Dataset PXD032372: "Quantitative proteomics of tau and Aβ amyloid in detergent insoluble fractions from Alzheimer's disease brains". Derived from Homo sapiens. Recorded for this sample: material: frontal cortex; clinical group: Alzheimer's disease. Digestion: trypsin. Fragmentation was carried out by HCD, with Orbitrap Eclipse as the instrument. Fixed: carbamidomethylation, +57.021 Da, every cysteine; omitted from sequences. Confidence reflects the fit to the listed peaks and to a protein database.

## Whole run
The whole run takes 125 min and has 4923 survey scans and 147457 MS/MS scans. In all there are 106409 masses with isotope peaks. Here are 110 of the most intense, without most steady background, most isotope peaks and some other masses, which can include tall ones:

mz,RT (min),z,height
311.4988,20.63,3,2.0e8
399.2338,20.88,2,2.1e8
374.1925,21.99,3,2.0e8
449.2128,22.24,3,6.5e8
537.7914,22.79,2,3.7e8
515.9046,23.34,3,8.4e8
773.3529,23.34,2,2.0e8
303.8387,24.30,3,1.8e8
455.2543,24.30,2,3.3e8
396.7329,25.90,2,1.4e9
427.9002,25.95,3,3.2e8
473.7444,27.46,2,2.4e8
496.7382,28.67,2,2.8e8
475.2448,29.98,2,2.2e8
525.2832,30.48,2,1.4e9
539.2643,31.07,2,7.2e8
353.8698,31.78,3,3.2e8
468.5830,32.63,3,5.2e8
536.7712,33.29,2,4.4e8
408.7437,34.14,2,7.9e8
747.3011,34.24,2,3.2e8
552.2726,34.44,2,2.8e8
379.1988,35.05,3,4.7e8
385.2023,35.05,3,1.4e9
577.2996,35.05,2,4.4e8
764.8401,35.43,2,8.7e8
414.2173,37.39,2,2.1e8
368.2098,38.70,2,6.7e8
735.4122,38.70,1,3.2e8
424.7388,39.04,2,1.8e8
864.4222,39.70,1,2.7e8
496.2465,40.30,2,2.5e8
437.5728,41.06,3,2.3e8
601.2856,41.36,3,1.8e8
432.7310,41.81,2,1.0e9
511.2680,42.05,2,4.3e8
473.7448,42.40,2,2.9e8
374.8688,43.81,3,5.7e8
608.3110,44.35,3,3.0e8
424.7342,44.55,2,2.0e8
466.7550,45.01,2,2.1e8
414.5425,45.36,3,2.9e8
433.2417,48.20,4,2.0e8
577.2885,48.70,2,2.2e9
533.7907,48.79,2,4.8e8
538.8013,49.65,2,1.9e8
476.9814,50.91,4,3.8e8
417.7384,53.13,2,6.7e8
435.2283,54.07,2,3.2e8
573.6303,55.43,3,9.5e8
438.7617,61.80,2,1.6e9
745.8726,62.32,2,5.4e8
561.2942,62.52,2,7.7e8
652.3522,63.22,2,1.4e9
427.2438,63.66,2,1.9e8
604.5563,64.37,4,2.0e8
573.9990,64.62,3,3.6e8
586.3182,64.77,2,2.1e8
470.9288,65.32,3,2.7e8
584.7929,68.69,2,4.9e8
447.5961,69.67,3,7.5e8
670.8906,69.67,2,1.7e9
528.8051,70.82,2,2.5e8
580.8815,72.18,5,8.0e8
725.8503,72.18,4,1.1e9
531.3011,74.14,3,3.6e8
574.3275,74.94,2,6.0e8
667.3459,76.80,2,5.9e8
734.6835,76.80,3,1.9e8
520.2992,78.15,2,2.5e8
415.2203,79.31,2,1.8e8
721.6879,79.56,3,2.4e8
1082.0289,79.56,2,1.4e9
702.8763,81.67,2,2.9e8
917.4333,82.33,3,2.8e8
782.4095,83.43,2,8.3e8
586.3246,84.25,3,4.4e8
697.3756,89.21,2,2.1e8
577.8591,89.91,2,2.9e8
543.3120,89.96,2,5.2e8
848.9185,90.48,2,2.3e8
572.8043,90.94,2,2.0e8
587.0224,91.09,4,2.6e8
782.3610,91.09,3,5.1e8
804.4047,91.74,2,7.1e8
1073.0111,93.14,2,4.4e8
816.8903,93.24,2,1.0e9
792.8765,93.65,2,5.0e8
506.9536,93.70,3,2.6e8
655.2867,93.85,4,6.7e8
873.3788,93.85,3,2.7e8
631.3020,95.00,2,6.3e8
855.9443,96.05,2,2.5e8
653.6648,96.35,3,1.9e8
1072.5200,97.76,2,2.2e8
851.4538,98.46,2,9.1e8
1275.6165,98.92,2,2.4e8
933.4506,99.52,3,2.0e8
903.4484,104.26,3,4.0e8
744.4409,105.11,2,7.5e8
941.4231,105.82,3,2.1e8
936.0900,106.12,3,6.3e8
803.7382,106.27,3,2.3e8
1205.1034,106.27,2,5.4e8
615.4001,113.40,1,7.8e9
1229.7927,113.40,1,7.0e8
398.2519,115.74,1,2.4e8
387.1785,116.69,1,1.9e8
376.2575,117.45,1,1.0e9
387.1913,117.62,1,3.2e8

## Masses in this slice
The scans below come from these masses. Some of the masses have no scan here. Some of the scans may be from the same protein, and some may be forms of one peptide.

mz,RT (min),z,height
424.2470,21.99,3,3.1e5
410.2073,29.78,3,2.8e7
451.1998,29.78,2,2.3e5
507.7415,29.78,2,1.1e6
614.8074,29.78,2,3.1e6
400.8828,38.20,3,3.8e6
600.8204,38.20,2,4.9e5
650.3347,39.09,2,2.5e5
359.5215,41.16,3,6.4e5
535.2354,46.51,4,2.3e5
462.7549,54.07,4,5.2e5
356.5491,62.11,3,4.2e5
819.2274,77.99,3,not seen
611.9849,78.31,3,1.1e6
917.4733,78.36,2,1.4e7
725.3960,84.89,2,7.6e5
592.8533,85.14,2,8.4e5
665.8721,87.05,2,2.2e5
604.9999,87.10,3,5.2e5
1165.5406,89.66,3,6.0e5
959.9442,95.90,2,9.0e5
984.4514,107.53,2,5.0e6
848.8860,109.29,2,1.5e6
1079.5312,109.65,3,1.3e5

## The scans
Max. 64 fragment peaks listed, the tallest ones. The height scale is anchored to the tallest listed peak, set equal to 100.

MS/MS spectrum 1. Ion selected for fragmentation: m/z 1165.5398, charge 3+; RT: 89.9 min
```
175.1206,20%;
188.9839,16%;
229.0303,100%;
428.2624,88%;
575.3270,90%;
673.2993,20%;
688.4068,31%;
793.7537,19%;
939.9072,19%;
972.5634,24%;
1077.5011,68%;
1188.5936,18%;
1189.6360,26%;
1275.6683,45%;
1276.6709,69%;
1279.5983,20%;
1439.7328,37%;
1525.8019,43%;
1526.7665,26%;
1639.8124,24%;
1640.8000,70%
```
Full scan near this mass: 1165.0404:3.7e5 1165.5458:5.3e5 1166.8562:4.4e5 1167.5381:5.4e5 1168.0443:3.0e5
Best match: NWM(ox)TRQASRESTDGSMNSYSSEGNLIFPGVR via the M+1 peak (speculative, 30%) / NWMTRQASRESTDGSM(ox)NSYSSEGNLIFPGVR via the M+1 peak (speculative, 20%) / NW(ox)MTRQASRESTDGSMNSYSSEGNLIFPGVR via the M+1 peak (speculative, 5%)
Too few site-determining ions to place the modification firmly.
Protein: Regulating synaptic membrane exocytosis protein 2 (RIMS2, Q9UQ26), if the peptide is right
Labelled peaks for the first candidate:
175.1206 y1+
428.2624 y4+
575.3270 y5+
673.2993 b11-H2O++
688.4068 y6+
972.5634 y9+
1275.6683 y12+
1276.6709 y12+ iso1
1639.8124 y15+

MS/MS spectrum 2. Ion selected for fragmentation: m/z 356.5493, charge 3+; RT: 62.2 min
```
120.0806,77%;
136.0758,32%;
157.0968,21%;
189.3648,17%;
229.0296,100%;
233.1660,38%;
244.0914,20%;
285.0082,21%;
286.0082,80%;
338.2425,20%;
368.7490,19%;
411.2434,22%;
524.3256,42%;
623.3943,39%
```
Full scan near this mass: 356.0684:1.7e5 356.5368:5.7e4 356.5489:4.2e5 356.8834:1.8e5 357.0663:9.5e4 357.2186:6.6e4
Best match: SPFLVLHVR (firm, 99%)
Protein: Probable E3 ubiquitin-protein ligase HERC3 (HERC3, Q15034)
Labelled peaks:
120.0806 F immonium
157.0968 a2+
368.7490 y6++
411.2434 y3+
524.3256 y4+
623.3943 y5+

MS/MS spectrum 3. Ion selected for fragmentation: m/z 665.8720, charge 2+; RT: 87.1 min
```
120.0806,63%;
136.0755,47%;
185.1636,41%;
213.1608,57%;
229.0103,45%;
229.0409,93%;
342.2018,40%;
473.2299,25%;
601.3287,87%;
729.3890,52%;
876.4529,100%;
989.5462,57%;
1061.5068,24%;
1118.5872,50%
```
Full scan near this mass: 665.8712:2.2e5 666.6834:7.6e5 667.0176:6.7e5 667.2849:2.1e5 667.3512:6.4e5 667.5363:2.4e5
Best match: VLELFQPSELR (firm, 99%)
Protein: Probable E3 ubiquitin-protein ligase HERC3 (HERC3, Q15034)
Labelled peaks:
120.0806 F immonium
185.1636 a2+
213.1608 b2+
342.2018 b3+
601.3287 y5+
729.3890 y6+
876.4529 y7+
989.5462 y8+
1118.5872 y9+

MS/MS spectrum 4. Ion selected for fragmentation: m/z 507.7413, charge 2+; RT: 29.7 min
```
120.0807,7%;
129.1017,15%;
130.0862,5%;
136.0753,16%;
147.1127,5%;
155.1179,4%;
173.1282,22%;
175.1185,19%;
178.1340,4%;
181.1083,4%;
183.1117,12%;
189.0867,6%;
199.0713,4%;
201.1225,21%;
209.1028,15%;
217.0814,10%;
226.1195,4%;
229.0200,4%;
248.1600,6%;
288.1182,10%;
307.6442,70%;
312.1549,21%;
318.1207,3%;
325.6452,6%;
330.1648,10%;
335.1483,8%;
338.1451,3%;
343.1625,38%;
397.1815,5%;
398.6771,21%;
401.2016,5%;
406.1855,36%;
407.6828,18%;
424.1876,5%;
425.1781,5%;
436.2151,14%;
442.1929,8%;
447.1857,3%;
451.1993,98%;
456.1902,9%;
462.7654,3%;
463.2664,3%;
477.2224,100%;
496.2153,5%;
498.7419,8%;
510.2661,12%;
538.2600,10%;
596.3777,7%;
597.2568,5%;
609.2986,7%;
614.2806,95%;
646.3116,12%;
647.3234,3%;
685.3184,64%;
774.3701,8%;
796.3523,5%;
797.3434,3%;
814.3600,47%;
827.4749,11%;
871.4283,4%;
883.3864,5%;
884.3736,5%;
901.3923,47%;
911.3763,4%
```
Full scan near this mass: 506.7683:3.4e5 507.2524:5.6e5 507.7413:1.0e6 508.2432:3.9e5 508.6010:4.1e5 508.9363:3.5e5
Best match: LSEAHAACR (firm, 99%)
Protein: Hyaluronan and proteoglycan link protein 2 (HAPLN2, Q9GZV7)
Labelled peaks:
173.1282 a2+
175.1185 y1+
181.1083 int(AH-CO)
183.1117 b2-H2O+
189.0867 int(SE-CO)
199.0713 int(SE-H2O)
201.1225 b2+
209.1028 int(AH)
217.0814 int(SE)
288.1182 int(SEA)
307.6442 y5++
312.1549 b3-H2O+
318.1207 y2-NH3+
330.1648 b3+
335.1483 y2+
338.1451 int(EAH)
343.1625 y6++
398.6771 y7-H2O++
401.2016 b4+
406.1855 y3+
407.6828 y7++
425.1781 int(SEAH)
442.1929 y8-H2O++
451.1993 y8++
477.2224 y4+
510.2661 a5+
538.2600 b5+
597.2568 y5-NH3+
609.2986 b6+
614.2806 y5+
685.3184 y6+
796.3523 y7-H2O+
814.3600 y7+
883.3864 y8-H2O+
884.3736 y8-NH3+
901.3923 y8+

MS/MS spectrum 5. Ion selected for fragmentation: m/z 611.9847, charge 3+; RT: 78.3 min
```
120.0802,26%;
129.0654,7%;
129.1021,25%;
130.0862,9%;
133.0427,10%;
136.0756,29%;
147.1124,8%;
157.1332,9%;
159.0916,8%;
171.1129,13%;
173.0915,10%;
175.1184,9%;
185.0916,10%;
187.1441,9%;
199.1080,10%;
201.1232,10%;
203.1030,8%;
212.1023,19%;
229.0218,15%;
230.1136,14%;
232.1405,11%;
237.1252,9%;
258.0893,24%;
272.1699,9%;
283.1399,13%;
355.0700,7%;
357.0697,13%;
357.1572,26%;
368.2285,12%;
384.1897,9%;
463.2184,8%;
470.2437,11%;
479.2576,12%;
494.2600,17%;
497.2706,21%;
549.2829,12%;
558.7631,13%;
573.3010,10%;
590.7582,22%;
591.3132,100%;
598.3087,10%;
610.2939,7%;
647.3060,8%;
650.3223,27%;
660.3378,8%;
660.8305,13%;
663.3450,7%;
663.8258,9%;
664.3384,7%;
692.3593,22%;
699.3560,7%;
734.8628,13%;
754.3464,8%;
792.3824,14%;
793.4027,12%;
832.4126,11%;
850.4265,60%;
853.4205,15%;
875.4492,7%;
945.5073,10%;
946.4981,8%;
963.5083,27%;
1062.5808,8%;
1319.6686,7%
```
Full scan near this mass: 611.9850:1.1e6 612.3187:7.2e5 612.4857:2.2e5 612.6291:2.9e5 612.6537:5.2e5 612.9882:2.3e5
Best match: GATATLPCVLGTTPPSYK (firm, 99%)
Protein: Hyaluronan and proteoglycan link protein 2 (HAPLN2, Q9GZV7)
Labelled peaks:
129.0654 b2+
129.1021 y1-H2O+
130.0862 y1-NH3+
133.0427 C(cam) immonium
136.0756 Y immonium
147.1124 y1+
171.1129 int(LG)
173.0915 int(AT)
185.0916 int(PS)
199.1080 y3++
203.1030 int(TT)
212.1023 b3-H2O+
230.1136 b3+
258.0893 int(PC)
283.1399 b4-H2O+
357.1572 int(PCV)
384.1897 b5-H2O+
470.2437 int(LPCV)
494.2600 y4+
497.2706 b6-H2O+
573.3010 y5-H2O+
591.3132 y5+
660.3378 y12++
692.3593 y6+
754.3464 b8-H2O+
793.4027 y7+
832.4126 y8-H2O+
850.4265 y8+
853.4205 b9-H2O+
945.5073 y9-H2O+
946.4981 y9-NH3+
963.5083 y9+
1062.5808 y10+
1319.6686 y12+

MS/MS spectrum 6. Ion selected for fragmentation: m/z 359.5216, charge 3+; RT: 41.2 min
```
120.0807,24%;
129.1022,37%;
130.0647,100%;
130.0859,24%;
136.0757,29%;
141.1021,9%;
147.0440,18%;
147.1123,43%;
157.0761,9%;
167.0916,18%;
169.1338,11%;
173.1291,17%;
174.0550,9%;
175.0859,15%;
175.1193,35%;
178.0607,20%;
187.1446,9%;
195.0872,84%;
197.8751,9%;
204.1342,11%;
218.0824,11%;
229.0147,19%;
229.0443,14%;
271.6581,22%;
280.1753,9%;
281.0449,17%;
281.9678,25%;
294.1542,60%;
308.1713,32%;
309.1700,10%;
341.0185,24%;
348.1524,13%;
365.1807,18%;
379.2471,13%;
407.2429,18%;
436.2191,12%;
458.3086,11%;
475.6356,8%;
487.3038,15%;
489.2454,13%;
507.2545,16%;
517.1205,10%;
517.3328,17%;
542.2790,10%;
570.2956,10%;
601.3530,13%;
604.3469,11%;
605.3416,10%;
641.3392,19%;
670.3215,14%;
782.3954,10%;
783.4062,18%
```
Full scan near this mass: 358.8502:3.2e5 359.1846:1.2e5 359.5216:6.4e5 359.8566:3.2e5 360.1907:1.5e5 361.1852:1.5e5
Best match: VGHLYAAW(diox)K (good, 90%)
Protein: Hyaluronan and proteoglycan link protein 2 (HAPLN2, Q9GZV7)
Labelled peaks:
129.1022 a2+
130.0859 y1-NH3+
136.0757 Y immonium
147.1123 y1+
294.1542 b3+
308.1713 int(GHL)
348.1524 y2-NH3+
365.1807 y2+
379.2471 a4+
407.2429 b4+
436.2191 y3+
489.2454 y8++
507.2545 y4+
570.2956 b5+
641.3392 b6+
670.3215 y5+
783.4062 y6+

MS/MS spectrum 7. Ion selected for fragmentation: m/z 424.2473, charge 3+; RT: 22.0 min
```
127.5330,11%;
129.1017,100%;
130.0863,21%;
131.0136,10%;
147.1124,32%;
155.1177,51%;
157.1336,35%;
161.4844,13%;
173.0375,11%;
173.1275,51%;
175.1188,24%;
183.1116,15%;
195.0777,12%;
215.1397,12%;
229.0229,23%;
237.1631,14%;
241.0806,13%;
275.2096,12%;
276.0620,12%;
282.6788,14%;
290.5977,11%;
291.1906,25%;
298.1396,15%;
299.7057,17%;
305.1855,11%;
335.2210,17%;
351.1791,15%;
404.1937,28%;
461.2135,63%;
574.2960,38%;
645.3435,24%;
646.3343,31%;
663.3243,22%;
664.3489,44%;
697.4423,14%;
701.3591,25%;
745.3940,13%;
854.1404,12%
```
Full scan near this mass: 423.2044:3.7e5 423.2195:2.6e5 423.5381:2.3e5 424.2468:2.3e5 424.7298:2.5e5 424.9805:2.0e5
Best match: KKQQLAIGPCK (firm, 99%)
Protein: Arf-GAP with GTPase, ANK repeat and PH domain-containing protein 3 (AGAP3, Q96P47)
Labelled peaks:
129.1017 b2++
130.0863 y1-NH3+
147.1124 y1+
305.1855 b5-NH3++
404.1937 y3+
461.2135 y4+
574.2960 y5+
645.3435 y6+
697.4423 b6+

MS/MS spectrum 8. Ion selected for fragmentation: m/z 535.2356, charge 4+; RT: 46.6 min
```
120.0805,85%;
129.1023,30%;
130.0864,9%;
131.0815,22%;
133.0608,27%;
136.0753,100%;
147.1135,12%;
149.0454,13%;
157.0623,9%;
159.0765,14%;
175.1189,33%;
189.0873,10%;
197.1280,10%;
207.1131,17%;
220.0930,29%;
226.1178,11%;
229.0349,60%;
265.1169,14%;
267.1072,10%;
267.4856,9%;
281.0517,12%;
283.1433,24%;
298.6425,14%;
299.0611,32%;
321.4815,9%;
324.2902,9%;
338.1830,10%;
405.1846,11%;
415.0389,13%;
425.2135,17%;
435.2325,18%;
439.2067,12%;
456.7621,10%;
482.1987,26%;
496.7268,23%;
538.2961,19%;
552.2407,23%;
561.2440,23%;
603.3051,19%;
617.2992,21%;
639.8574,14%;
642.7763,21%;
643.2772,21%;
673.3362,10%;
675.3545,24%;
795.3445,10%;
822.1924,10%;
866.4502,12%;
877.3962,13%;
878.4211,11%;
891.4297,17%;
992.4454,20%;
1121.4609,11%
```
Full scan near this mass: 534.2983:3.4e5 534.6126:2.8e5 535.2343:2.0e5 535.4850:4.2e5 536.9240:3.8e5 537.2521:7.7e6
Best match: SQHEPQFYEDSDHLSYR (firm, 99%)
Protein: Regulating synaptic membrane exocytosis protein 2 (RIMS2, Q9UQ26)
Labelled peaks:
120.0805 F immonium
136.0753 Y immonium
175.1189 y1+
226.1178 int(PQ)
267.1072 int(HE)
338.1830 y2+
425.2135 y3+
439.2067 y7++
482.1987 b4+
496.7268 y8++
538.2961 y4+
552.2407 y9-H2O++
561.2440 y9++
642.7763 y10++
643.2772 y10++ iso1
675.3545 y5+
992.4454 y8+

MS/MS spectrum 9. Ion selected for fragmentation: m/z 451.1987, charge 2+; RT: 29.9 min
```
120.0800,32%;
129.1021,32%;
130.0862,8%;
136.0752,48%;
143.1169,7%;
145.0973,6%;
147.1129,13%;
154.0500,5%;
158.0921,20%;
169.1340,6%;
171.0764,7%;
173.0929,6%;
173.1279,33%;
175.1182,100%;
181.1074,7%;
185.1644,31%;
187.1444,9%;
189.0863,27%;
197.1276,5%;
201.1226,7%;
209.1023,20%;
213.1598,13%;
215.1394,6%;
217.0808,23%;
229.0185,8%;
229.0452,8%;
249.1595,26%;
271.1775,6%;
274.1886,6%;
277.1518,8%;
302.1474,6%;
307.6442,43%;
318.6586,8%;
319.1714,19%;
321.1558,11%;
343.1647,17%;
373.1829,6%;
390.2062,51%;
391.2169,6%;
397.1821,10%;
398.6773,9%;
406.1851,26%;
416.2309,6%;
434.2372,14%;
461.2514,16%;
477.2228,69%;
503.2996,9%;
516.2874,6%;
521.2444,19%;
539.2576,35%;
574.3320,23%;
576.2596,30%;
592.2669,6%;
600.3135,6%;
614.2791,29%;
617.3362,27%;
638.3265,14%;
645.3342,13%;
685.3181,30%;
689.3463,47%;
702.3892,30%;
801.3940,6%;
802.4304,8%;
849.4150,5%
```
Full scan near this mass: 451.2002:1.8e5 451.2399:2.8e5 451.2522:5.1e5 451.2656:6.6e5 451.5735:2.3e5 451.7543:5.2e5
Relative to scan 4, the neutral mass is about 113.09 Da lighter. The two peak together, so the shorter may have broken off the longer in the ion source. Recurring here: that scan's y1+, y3+, y4+, y5+, y5++, y6+ and y6++. Moved by the same mass: scan 4's b3+ to 217.0808 (b2+ here).
Best match: SEAHAACR (firm, 99%)
Protein: Hyaluronan and proteoglycan link protein 2 (HAPLN2, Q9GZV7)
Labelled peaks:
158.0921 y1-NH3+
175.1182 y1+
189.0863 a2+
217.0808 b2+
307.6442 y5++
343.1647 y6++
398.6773 y7-H2O++
406.1851 y3+
477.2228 y4+
614.2791 y5+
685.3181 y6+

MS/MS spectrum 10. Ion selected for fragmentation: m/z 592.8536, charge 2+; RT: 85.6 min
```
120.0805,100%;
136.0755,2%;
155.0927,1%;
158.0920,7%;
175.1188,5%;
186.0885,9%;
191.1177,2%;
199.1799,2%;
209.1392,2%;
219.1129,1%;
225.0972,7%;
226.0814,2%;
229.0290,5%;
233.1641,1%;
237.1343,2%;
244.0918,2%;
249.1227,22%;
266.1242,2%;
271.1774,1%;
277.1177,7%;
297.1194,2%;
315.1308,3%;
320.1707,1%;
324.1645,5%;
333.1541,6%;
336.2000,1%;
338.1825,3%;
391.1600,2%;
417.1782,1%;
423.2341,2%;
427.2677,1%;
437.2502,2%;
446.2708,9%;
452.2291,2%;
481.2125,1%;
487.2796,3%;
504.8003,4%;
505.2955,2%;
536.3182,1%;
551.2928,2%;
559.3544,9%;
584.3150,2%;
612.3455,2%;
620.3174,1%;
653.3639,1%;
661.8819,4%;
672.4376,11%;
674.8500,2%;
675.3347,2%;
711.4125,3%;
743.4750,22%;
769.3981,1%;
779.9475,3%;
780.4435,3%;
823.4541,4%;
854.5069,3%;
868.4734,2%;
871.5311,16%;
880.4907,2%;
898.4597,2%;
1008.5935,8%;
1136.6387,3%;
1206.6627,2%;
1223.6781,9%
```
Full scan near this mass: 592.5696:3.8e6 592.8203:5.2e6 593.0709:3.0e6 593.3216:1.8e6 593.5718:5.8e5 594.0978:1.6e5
Best match: KGQLEVEIIR (good, 90%)
Protein: Regulating synaptic membrane exocytosis protein 2 (RIMS2, Q9UQ26)
Labelled peaks:
158.0920 y1-NH3+
175.1188 y1+
271.1774 y2-NH3+
427.2677 b4+
854.5069 y7-NH3+
871.5311 y7+
880.4907 b8-NH3+

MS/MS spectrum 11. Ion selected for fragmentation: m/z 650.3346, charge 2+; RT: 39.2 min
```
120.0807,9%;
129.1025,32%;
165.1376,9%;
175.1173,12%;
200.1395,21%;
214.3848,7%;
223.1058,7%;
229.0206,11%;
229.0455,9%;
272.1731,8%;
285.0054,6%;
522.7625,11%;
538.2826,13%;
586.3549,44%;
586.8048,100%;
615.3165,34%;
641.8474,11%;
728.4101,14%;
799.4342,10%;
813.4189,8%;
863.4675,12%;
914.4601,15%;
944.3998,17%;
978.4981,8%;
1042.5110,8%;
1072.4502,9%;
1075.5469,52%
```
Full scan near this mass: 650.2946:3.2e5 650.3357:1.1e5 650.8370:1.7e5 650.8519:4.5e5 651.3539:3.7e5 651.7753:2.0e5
Best match: VGTQDAISAANPR (firm, 99%)
Protein: Arf-GAP with GTPase, ANK repeat and PH domain-containing protein 3 (AGAP3, Q96P47)
Labelled peaks:
129.1025 a2+
175.1173 y1+
272.1731 y2+
615.3165 y6+
728.4101 y7+
799.4342 y8+
914.4601 b10+
1042.5110 y10+

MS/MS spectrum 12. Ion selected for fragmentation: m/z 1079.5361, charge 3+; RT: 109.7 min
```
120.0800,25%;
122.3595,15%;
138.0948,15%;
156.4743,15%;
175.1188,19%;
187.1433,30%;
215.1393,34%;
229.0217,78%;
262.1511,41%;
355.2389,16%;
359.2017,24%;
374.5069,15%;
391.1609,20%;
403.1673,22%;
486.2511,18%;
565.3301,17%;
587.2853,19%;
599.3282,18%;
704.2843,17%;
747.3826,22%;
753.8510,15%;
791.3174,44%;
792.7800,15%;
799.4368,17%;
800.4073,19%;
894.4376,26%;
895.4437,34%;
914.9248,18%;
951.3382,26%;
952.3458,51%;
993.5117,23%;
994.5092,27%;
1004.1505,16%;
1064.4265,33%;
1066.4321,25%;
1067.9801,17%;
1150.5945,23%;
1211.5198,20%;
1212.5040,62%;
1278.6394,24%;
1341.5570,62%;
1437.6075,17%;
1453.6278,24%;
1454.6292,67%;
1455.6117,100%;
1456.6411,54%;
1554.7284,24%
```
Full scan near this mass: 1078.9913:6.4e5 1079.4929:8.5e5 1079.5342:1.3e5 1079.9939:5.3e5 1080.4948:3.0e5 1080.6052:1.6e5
Best match: CELIN(deam)GIEDESVALTLSLEGVVFPYQPSR (good, 85%)
Protein: Hyaluronan and proteoglycan link protein 2 (HAPLN2, Q9GZV7)
Labelled peaks:
120.0800 F immonium
175.1188 y1+
262.1511 y2+
359.2017 y3+
403.1673 b3+
747.3826 y6+
894.4376 y7+
993.5117 y8+
994.5092 y8+ iso1
1278.6394 y11+

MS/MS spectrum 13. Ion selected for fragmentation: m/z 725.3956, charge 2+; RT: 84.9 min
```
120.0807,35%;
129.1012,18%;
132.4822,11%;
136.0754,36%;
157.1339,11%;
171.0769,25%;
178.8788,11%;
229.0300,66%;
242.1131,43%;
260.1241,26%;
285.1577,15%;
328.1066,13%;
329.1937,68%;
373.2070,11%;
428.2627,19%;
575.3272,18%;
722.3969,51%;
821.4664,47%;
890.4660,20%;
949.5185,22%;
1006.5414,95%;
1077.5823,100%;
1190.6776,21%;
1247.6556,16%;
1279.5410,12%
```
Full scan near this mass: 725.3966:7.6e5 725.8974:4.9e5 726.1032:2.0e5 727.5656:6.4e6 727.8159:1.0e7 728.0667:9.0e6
Best match: TSALAGQVFFVPGR (firm, 99%)
Protein: Hyaluronan and proteoglycan link protein 2 (HAPLN2, Q9GZV7)
Labelled peaks:
120.0807 F immonium
171.0769 b2-H2O+
242.1131 b3-H2O+
260.1241 b3+
285.1577 int(GQV)
329.1937 y3+
373.2070 b4+
428.2627 y4+
575.3272 y5+
722.3969 y6+
821.4664 y7+
949.5185 y8+
1006.5414 y9+
1077.5823 y10+
1190.6776 y11+

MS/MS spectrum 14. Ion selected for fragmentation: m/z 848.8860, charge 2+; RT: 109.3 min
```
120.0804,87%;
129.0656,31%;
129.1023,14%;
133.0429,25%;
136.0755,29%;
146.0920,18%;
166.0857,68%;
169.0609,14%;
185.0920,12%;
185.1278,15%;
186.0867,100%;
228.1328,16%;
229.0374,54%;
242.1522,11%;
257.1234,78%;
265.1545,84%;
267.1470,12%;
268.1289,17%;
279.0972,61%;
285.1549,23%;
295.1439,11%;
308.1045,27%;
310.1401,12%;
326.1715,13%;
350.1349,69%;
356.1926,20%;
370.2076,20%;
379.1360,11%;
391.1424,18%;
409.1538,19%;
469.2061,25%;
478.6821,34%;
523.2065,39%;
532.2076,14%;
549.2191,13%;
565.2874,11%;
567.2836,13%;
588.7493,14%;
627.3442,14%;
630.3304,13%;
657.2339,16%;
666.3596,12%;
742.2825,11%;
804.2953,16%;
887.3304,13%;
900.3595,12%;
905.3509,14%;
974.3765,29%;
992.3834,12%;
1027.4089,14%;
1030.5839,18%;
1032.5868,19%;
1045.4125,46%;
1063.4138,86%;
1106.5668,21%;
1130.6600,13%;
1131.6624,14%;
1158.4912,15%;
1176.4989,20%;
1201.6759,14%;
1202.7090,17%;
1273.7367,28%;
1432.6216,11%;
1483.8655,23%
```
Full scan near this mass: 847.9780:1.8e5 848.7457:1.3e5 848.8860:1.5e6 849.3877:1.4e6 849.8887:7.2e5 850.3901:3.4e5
Best match: YDAFCFTSALAGQVF (firm, 99%)
Protein: Hyaluronan and proteoglycan link protein 2 (HAPLN2, Q9GZV7)
Labelled peaks:
120.0804 F immonium
129.0656 int(AG)
133.0429 C(cam) immonium
136.0755 Y immonium
166.0857 y1+
185.1278 int(AL)
186.0867 int(GQ)
228.1328 int(QV)
242.1522 int(LAG)
257.1234 int(AGQ)
265.1545 y2+
279.0972 b2+
285.1549 int(GQV)
308.1045 int(FC)
350.1349 b3+
356.1926 int(AGQV)
370.2076 int(LAGQ)
391.1424 int(CFT-H2O)
409.1538 int(CFT)
657.2339 b5+
804.2953 b6+
887.3304 b7-H2O+
905.3509 b7+
974.3765 b8-H2O+
992.3834 b8+
1045.4125 b9-H2O+
1063.4138 b9+
1158.4912 b10-H2O+
1176.4989 b10+
1432.6216 b13+

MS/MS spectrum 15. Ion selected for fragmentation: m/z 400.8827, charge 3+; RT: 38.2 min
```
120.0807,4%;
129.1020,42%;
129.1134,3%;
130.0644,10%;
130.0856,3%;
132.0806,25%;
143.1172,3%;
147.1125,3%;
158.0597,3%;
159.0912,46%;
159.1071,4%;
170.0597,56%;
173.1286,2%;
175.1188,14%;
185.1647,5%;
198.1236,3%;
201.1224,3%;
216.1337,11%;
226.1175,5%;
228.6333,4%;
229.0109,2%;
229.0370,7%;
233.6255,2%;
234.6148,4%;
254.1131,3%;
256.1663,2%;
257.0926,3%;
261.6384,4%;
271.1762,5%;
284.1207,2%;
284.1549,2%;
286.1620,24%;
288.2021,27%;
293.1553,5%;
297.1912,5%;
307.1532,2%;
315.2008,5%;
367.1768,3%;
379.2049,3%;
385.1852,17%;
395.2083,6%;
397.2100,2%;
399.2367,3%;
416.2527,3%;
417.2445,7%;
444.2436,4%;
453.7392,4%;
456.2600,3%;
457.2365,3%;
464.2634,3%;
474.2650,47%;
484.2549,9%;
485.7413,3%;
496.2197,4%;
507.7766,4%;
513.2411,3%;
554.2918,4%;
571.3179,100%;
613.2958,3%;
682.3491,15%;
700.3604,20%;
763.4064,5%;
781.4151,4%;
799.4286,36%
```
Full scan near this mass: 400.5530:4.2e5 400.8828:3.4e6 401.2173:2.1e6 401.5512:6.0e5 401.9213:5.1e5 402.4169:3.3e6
Best match: WSKVEPGELR (firm, 99%)
Protein: Hyaluronan and proteoglycan link protein 2 (HAPLN2, Q9GZV7)
Labelled peaks:
129.1134 R immonium
159.0912 W immonium
175.1188 y1+
198.1236 int(SK-H2O)
216.1337 int(SK)
228.6333 y4-H2O++
271.1762 y2-NH3+
284.1207 int(EPG)
286.1620 y5++
288.2021 y2+
297.1912 int(SKV-H2O)
307.1532 b5-NH3++
315.2008 int(SKV)
385.1852 b3-NH3+
395.2083 p-NH3+++
397.2100 int(PGEL)
399.2367 y3-H2O+
417.2445 y3+
444.2436 int(SKVE)
456.2600 y4-H2O+
457.2365 y4-NH3+
464.2634 y8++
474.2650 y4+
484.2549 b4-NH3+
507.7766 y9++
554.2918 y5-NH3+
571.3179 y5+
613.2958 b5-NH3+
682.3491 y6-H2O+
700.3604 y6+
781.4151 y7-H2O+
799.4286 y7+

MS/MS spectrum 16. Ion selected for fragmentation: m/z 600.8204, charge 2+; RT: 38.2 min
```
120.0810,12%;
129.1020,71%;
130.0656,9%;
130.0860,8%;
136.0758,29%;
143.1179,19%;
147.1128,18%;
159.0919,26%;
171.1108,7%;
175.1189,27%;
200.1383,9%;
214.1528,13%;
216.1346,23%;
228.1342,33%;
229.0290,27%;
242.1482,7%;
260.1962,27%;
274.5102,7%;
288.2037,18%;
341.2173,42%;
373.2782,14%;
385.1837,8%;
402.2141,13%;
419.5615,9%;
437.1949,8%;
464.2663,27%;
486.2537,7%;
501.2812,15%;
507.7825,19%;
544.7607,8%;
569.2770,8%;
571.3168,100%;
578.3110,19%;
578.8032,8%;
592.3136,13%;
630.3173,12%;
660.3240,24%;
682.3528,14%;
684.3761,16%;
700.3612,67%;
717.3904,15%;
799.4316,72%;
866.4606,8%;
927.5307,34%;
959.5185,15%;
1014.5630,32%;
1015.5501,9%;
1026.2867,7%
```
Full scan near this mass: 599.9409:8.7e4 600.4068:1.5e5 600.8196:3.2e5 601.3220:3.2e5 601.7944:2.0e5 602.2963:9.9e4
Same neutral mass as scan 15, at another charge and at about the same time. Shared peaks include scan 15's y1+, y2+, y5+, y6+, y7+, y8++ and y9++.
Best match: WSKVEPGELR (firm, 99%)
Protein: Hyaluronan and proteoglycan link protein 2 (HAPLN2, Q9GZV7)
Labelled peaks:
159.0919 W immonium
175.1189 y1+
216.1346 int(SK)
288.2037 y2+
385.1837 b3-NH3+
402.2141 b3+
464.2663 y8++
501.2812 b4+
507.7825 y9++
571.3168 y5+
592.3136 p-NH3++
630.3173 b5+
682.3528 y6-H2O+
700.3612 y6+
799.4316 y7+
927.5307 y8+
1014.5630 y9+

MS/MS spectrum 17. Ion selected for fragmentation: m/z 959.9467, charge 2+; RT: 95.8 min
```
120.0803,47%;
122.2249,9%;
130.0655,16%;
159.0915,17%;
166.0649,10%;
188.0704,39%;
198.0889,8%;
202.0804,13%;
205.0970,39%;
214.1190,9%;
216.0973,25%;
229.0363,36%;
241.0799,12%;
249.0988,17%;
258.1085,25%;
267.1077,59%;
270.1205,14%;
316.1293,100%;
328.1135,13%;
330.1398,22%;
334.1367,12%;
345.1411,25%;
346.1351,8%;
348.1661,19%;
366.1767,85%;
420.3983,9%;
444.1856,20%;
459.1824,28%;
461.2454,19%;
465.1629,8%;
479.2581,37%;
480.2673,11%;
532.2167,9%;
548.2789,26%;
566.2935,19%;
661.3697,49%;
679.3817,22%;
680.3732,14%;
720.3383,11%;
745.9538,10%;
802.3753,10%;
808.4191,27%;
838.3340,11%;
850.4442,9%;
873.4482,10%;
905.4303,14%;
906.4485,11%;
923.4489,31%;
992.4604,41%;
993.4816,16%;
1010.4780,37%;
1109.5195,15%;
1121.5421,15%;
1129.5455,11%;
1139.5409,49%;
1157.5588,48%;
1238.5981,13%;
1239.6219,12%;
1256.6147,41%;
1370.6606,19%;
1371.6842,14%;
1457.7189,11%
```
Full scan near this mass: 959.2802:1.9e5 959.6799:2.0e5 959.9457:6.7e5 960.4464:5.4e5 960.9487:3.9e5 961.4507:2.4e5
Best match: EHVISIEDSFVNSQEW (firm, 99%)
Protein: Arf-GAP with GTPase, ANK repeat and PH domain-containing protein 3 (AGAP3, Q96P47)
Labelled peaks:
120.0803 F immonium
159.0915 W immonium
198.0889 int(SQ-H2O)
202.0804 int(NS)
205.0970 y1+
214.1190 int(VN)
216.0973 int(SQ)
249.0988 b2-H2O+
258.1085 int(QE)
267.1077 b2+
316.1293 y2-H2O+
330.1398 int(NSQ)
334.1367 y2+
345.1411 int(SQE)
348.1661 b3-H2O+
366.1767 b3+
444.1856 y3-H2O+
459.1824 int(NSQE)
461.2454 b4-H2O+
479.2581 b4+
548.2789 b5-H2O+
566.2935 b5+
661.3697 b6-H2O+
679.3817 b6+
720.3383 b13-H2O++
808.4191 b7+
905.4303 b8-H2O+
923.4489 b8+
992.4604 b9-H2O+
1010.4780 b9+
1129.5455 a10+
1139.5409 b10-H2O+
1157.5588 b10+
1238.5981 b11-H2O+
1256.6147 b11+
1370.6606 b12+

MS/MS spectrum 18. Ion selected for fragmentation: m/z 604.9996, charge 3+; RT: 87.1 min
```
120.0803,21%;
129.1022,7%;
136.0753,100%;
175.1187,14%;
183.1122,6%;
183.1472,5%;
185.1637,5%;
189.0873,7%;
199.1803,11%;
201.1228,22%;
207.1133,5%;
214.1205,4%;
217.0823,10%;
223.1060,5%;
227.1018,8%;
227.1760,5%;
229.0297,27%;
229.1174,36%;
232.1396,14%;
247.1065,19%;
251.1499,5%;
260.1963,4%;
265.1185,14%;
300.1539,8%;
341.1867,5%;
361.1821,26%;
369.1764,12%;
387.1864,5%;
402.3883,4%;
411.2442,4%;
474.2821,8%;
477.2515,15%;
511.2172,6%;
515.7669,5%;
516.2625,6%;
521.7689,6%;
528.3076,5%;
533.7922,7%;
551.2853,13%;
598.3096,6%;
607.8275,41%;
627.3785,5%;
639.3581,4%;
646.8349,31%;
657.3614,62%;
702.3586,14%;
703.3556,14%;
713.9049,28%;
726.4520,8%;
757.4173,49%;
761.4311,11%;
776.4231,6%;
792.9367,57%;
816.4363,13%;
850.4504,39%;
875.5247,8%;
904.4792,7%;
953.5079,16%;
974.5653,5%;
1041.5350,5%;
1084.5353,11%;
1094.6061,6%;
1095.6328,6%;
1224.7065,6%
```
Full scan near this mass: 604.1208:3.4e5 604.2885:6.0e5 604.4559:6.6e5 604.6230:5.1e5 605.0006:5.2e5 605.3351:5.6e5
Best match: LDASLVIAGVRLEDEGR (firm, 99%)
Protein: Hyaluronan and proteoglycan link protein 2 (HAPLN2, Q9GZV7)
Labelled peaks:
175.1187 y1+
201.1228 a2+
229.1174 b2+
232.1396 y2+
300.1539 b3+
361.1821 y3+
369.1764 b4-H2O+
387.1864 b4+
515.7669 y9++
551.2853 y10++
607.8275 y11++
657.3614 y12++
713.9049 y13++
757.4173 y14++
792.9367 y15++
850.4504 y16++
1084.5353 y10-NH3+

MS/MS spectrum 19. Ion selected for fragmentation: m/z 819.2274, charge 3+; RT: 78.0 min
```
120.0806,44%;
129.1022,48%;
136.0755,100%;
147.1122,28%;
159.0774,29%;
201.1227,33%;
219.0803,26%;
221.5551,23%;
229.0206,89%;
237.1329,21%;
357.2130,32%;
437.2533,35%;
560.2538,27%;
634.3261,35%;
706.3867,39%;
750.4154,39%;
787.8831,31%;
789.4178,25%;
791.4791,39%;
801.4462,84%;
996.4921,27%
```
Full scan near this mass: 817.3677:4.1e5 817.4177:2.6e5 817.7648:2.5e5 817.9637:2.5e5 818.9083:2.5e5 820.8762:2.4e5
Best match: none found

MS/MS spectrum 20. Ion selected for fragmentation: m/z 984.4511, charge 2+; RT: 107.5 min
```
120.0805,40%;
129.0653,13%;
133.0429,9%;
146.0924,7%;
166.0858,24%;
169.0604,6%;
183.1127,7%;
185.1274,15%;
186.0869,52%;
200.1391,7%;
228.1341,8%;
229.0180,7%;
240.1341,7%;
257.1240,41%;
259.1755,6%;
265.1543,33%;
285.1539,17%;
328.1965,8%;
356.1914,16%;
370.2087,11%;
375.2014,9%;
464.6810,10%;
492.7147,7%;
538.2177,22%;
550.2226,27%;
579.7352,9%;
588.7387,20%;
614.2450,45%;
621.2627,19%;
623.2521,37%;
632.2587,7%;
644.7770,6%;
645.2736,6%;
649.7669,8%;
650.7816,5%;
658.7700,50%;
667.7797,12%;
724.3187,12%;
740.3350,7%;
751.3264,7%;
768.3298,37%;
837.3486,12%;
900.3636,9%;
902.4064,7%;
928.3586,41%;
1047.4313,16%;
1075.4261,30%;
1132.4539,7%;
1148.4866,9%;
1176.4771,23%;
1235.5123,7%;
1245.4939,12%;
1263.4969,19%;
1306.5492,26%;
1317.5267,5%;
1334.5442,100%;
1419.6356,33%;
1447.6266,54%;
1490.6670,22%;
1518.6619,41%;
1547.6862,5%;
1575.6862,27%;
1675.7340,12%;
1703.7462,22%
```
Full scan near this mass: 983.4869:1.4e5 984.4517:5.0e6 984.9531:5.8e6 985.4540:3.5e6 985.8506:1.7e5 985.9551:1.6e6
Against scan 14, the neutral mass is about 271.13 Da heavier. Recurring here: that scan's y1+ and y2+. Moved by the same mass: that scan's b2+ to 550.2226 (b4+ here), b3+ to 621.2627 (b5+ here), b5+ to 928.3586 (b7+ here), b6+ to 1075.4261 (b8+ here), b7+ to 1176.4771 (b9+ here).
Best match: DRYDAFCFTSALAGQVF (firm, 99%)
Protein: Hyaluronan and proteoglycan link protein 2 (HAPLN2, Q9GZV7)
Labelled peaks:
120.0805 F immonium
129.0653 int(AG)
133.0429 C(cam) immonium
166.0858 y1+
185.1274 int(AL)
186.0869 int(GQ)
200.1391 int(QV-CO)
228.1341 int(QV)
257.1240 int(AGQ)
265.1543 y2+
285.1539 int(GQV)
356.1914 int(AGQV)
370.2087 int(LAGQ)
375.2014 y3-H2O+
538.2177 b8++
550.2226 b4+
579.7352 b9-H2O++
588.7387 b9++
621.2627 b5+
623.2521 b10-H2O++
632.2587 b10++
658.7700 b11-H2O++
667.7797 b11++
724.3187 b12++
740.3350 a6+
751.3264 b13-NH3++
768.3298 b6+
900.3636 a7+
928.3586 b7+
1047.4313 a8+
1075.4261 b8+
1148.4866 a9+
1176.4771 b9+
1235.5123 a10+
1245.4939 b10-H2O+
1263.4969 b10+
1306.5492 a11+
1317.5267 b11-NH3+
1334.5442 b11+
1419.6356 a12+
1447.6266 b12+
1490.6670 a13+
1518.6619 b13+
1547.6862 a14+
1575.6862 b14+
1703.7462 b15+

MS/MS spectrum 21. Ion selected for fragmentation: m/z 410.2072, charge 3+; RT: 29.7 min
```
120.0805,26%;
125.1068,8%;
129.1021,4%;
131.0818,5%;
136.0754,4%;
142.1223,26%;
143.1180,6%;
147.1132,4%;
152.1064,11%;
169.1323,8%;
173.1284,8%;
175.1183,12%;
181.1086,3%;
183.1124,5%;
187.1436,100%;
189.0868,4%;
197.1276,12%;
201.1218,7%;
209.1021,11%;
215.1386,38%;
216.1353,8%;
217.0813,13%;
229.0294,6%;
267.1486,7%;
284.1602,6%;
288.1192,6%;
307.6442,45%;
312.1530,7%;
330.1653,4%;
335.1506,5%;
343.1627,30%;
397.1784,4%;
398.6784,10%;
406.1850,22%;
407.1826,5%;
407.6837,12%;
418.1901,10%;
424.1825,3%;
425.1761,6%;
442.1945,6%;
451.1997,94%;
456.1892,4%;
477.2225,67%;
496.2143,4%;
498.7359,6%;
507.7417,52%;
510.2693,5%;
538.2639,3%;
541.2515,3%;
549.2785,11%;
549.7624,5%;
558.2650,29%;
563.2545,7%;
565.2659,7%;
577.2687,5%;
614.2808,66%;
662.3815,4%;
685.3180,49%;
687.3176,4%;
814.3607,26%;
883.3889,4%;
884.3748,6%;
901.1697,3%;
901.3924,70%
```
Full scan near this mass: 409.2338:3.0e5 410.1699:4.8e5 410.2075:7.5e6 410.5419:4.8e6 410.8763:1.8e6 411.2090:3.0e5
Relative to scan 4, the neutral mass is about 214.13 Da heavier. The two peak together, so the shorter may have broken off the longer in the ion source. Shared peaks include scan 4's y5+, y5++, y6+, y6++, y7+, y7++, y8+ and y8++.
Best match: LTLSEAHAACR (firm, 99%)
Protein: Hyaluronan and proteoglycan link protein 2 (HAPLN2, Q9GZV7)
Labelled peaks:
173.1284 int(LS-CO)
175.1183 y1+
181.1086 int(AH-CO)
183.1124 int(LS-H2O)
187.1436 a2+
189.0868 int(SE-CO)
197.1276 b2-H2O+
201.1218 int(LS)
209.1021 int(AH)
215.1386 b2+
217.0813 int(SE)
288.1192 int(SEA)
307.6442 y5++
312.1530 int(LSE-H2O)
330.1653 int(LSE)
335.1506 y2+
343.1627 y6++
398.6784 y7-H2O++
406.1850 y3+
407.6837 y7++
425.1761 int(SEAH)
442.1945 y8-H2O++
451.1997 y8++
477.2225 y4+
498.7359 y9-H2O++
507.7417 y9++
558.2650 y10++
614.2808 y5+
685.3180 y6+
814.3607 y7+
883.3889 y8-H2O+
901.3924 y8+

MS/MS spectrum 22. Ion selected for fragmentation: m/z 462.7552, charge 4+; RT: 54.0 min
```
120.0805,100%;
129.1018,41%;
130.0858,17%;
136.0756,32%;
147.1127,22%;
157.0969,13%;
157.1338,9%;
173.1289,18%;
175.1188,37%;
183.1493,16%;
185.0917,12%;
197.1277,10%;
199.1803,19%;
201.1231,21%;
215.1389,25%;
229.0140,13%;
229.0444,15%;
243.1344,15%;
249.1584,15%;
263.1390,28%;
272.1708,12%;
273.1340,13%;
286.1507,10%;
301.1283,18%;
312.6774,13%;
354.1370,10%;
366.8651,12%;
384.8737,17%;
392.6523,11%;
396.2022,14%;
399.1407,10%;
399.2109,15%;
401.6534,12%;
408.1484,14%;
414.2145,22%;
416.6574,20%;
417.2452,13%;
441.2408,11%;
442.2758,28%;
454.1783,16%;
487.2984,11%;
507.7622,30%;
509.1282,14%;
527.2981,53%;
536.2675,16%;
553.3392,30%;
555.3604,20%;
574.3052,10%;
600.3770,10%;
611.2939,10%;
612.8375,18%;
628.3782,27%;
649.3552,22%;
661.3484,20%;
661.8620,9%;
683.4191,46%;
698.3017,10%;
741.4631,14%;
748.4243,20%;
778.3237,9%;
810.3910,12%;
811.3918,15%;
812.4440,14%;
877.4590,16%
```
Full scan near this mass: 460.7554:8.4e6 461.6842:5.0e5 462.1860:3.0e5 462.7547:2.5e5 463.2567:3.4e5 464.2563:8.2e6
Best match: HYLLPPIHEVIHSHR (firm, 99%)
Protein: Hyaluronan and proteoglycan link protein 2 (HAPLN2, Q9GZV7)
Labelled peaks:
136.0756 Y immonium
175.1188 y1+
273.1340 a2+
301.1283 b2+
312.6774 b5++
396.2022 b3-H2O+
399.2109 y3+
414.2145 b3+
441.2408 y11+++
507.7622 y8++
527.2981 b4+
536.2675 y4+
612.8375 y10++
649.3552 y5+
661.3484 y11++
748.4243 y6+
877.4590 y7+

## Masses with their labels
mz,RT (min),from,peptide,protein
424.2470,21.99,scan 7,KKQQLAIGPCK,AGAP3
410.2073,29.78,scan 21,LTLSEAHAACR,HAPLN2
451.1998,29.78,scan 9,SEAHAACR,HAPLN2
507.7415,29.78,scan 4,LSEAHAACR,HAPLN2
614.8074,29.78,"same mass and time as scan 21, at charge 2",LTLSEAHAACR,HAPLN2
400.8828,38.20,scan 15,WSKVEPGELR,HAPLN2
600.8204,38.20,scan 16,WSKVEPGELR,HAPLN2
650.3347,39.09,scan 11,VGTQDAISAANPR,AGAP3
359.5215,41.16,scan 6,VGHLYAAW(diox)K,HAPLN2
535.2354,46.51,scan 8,SQHEPQFYEDSDHLSYR,RIMS2
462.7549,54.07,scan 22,HYLLPPIHEVIHSHR,HAPLN2
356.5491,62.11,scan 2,SPFLVLHVR,HERC3
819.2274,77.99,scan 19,unlabelled,-
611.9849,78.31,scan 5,GATATLPCVLGTTPPSYK,HAPLN2
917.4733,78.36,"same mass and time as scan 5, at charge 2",GATATLPCVLGTTPPSYK,HAPLN2
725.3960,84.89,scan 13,TSALAGQVFFVPGR,HAPLN2
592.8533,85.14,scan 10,KGQLEVEIIR,RIMS2
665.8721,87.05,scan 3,VLELFQPSELR,HERC3
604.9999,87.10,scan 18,LDASLVIAGVRLEDEGR,HAPLN2
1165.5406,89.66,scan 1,NWM(ox)TRQASRESTDGSMNSYSSEGNLIFPGVR via the M+1 peak (only a guess),"RIMS2, if the peptide is right"
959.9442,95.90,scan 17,EHVISIEDSFVNSQEW,AGAP3
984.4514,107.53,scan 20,DRYDAFCFTSALAGQVF,HAPLN2
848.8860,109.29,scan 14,YDAFCFTSALAGQVF,HAPLN2
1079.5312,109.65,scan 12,CELIN(deam)GIEDESVALTLSLEGVVFPYQPSR,HAPLN2

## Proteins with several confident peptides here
- Scans 2 and 3: 2 peptides of Probable E3 ubiquitin-protein ligase HERC3 (HERC3, Q15034). These scans cover residues 699-707 and 921-931 of its 1050 residues.
- Scans 4, 5, 6, 9, 12, 13, 14, 15, 16, 18, 20, 21 and 22: 12 peptides of Hyaluronan and proteoglycan link protein 2 (HAPLN2, Q9GZV7). These scans cover residues 35-67, 70-79, 109-125, 128-156, 234-266 and 275-283 of its 340 residues.
- Scans 7, 11 and 17: 3 peptides of Arf-GAP with GTPase, ANK repeat and PH domain-containing protein 3 (AGAP3, Q96P47). These scans cover residues 68-83, 196-208 and 254-264 of its 875 residues.
- Scans 8 and 10: 2 peptides of Regulating synaptic membrane exocytosis protein 2 (RIMS2, Q9UQ26). These scans cover residues 309-325 and 1269-1278 of its 1411 residues. Scan 1 may belong here too.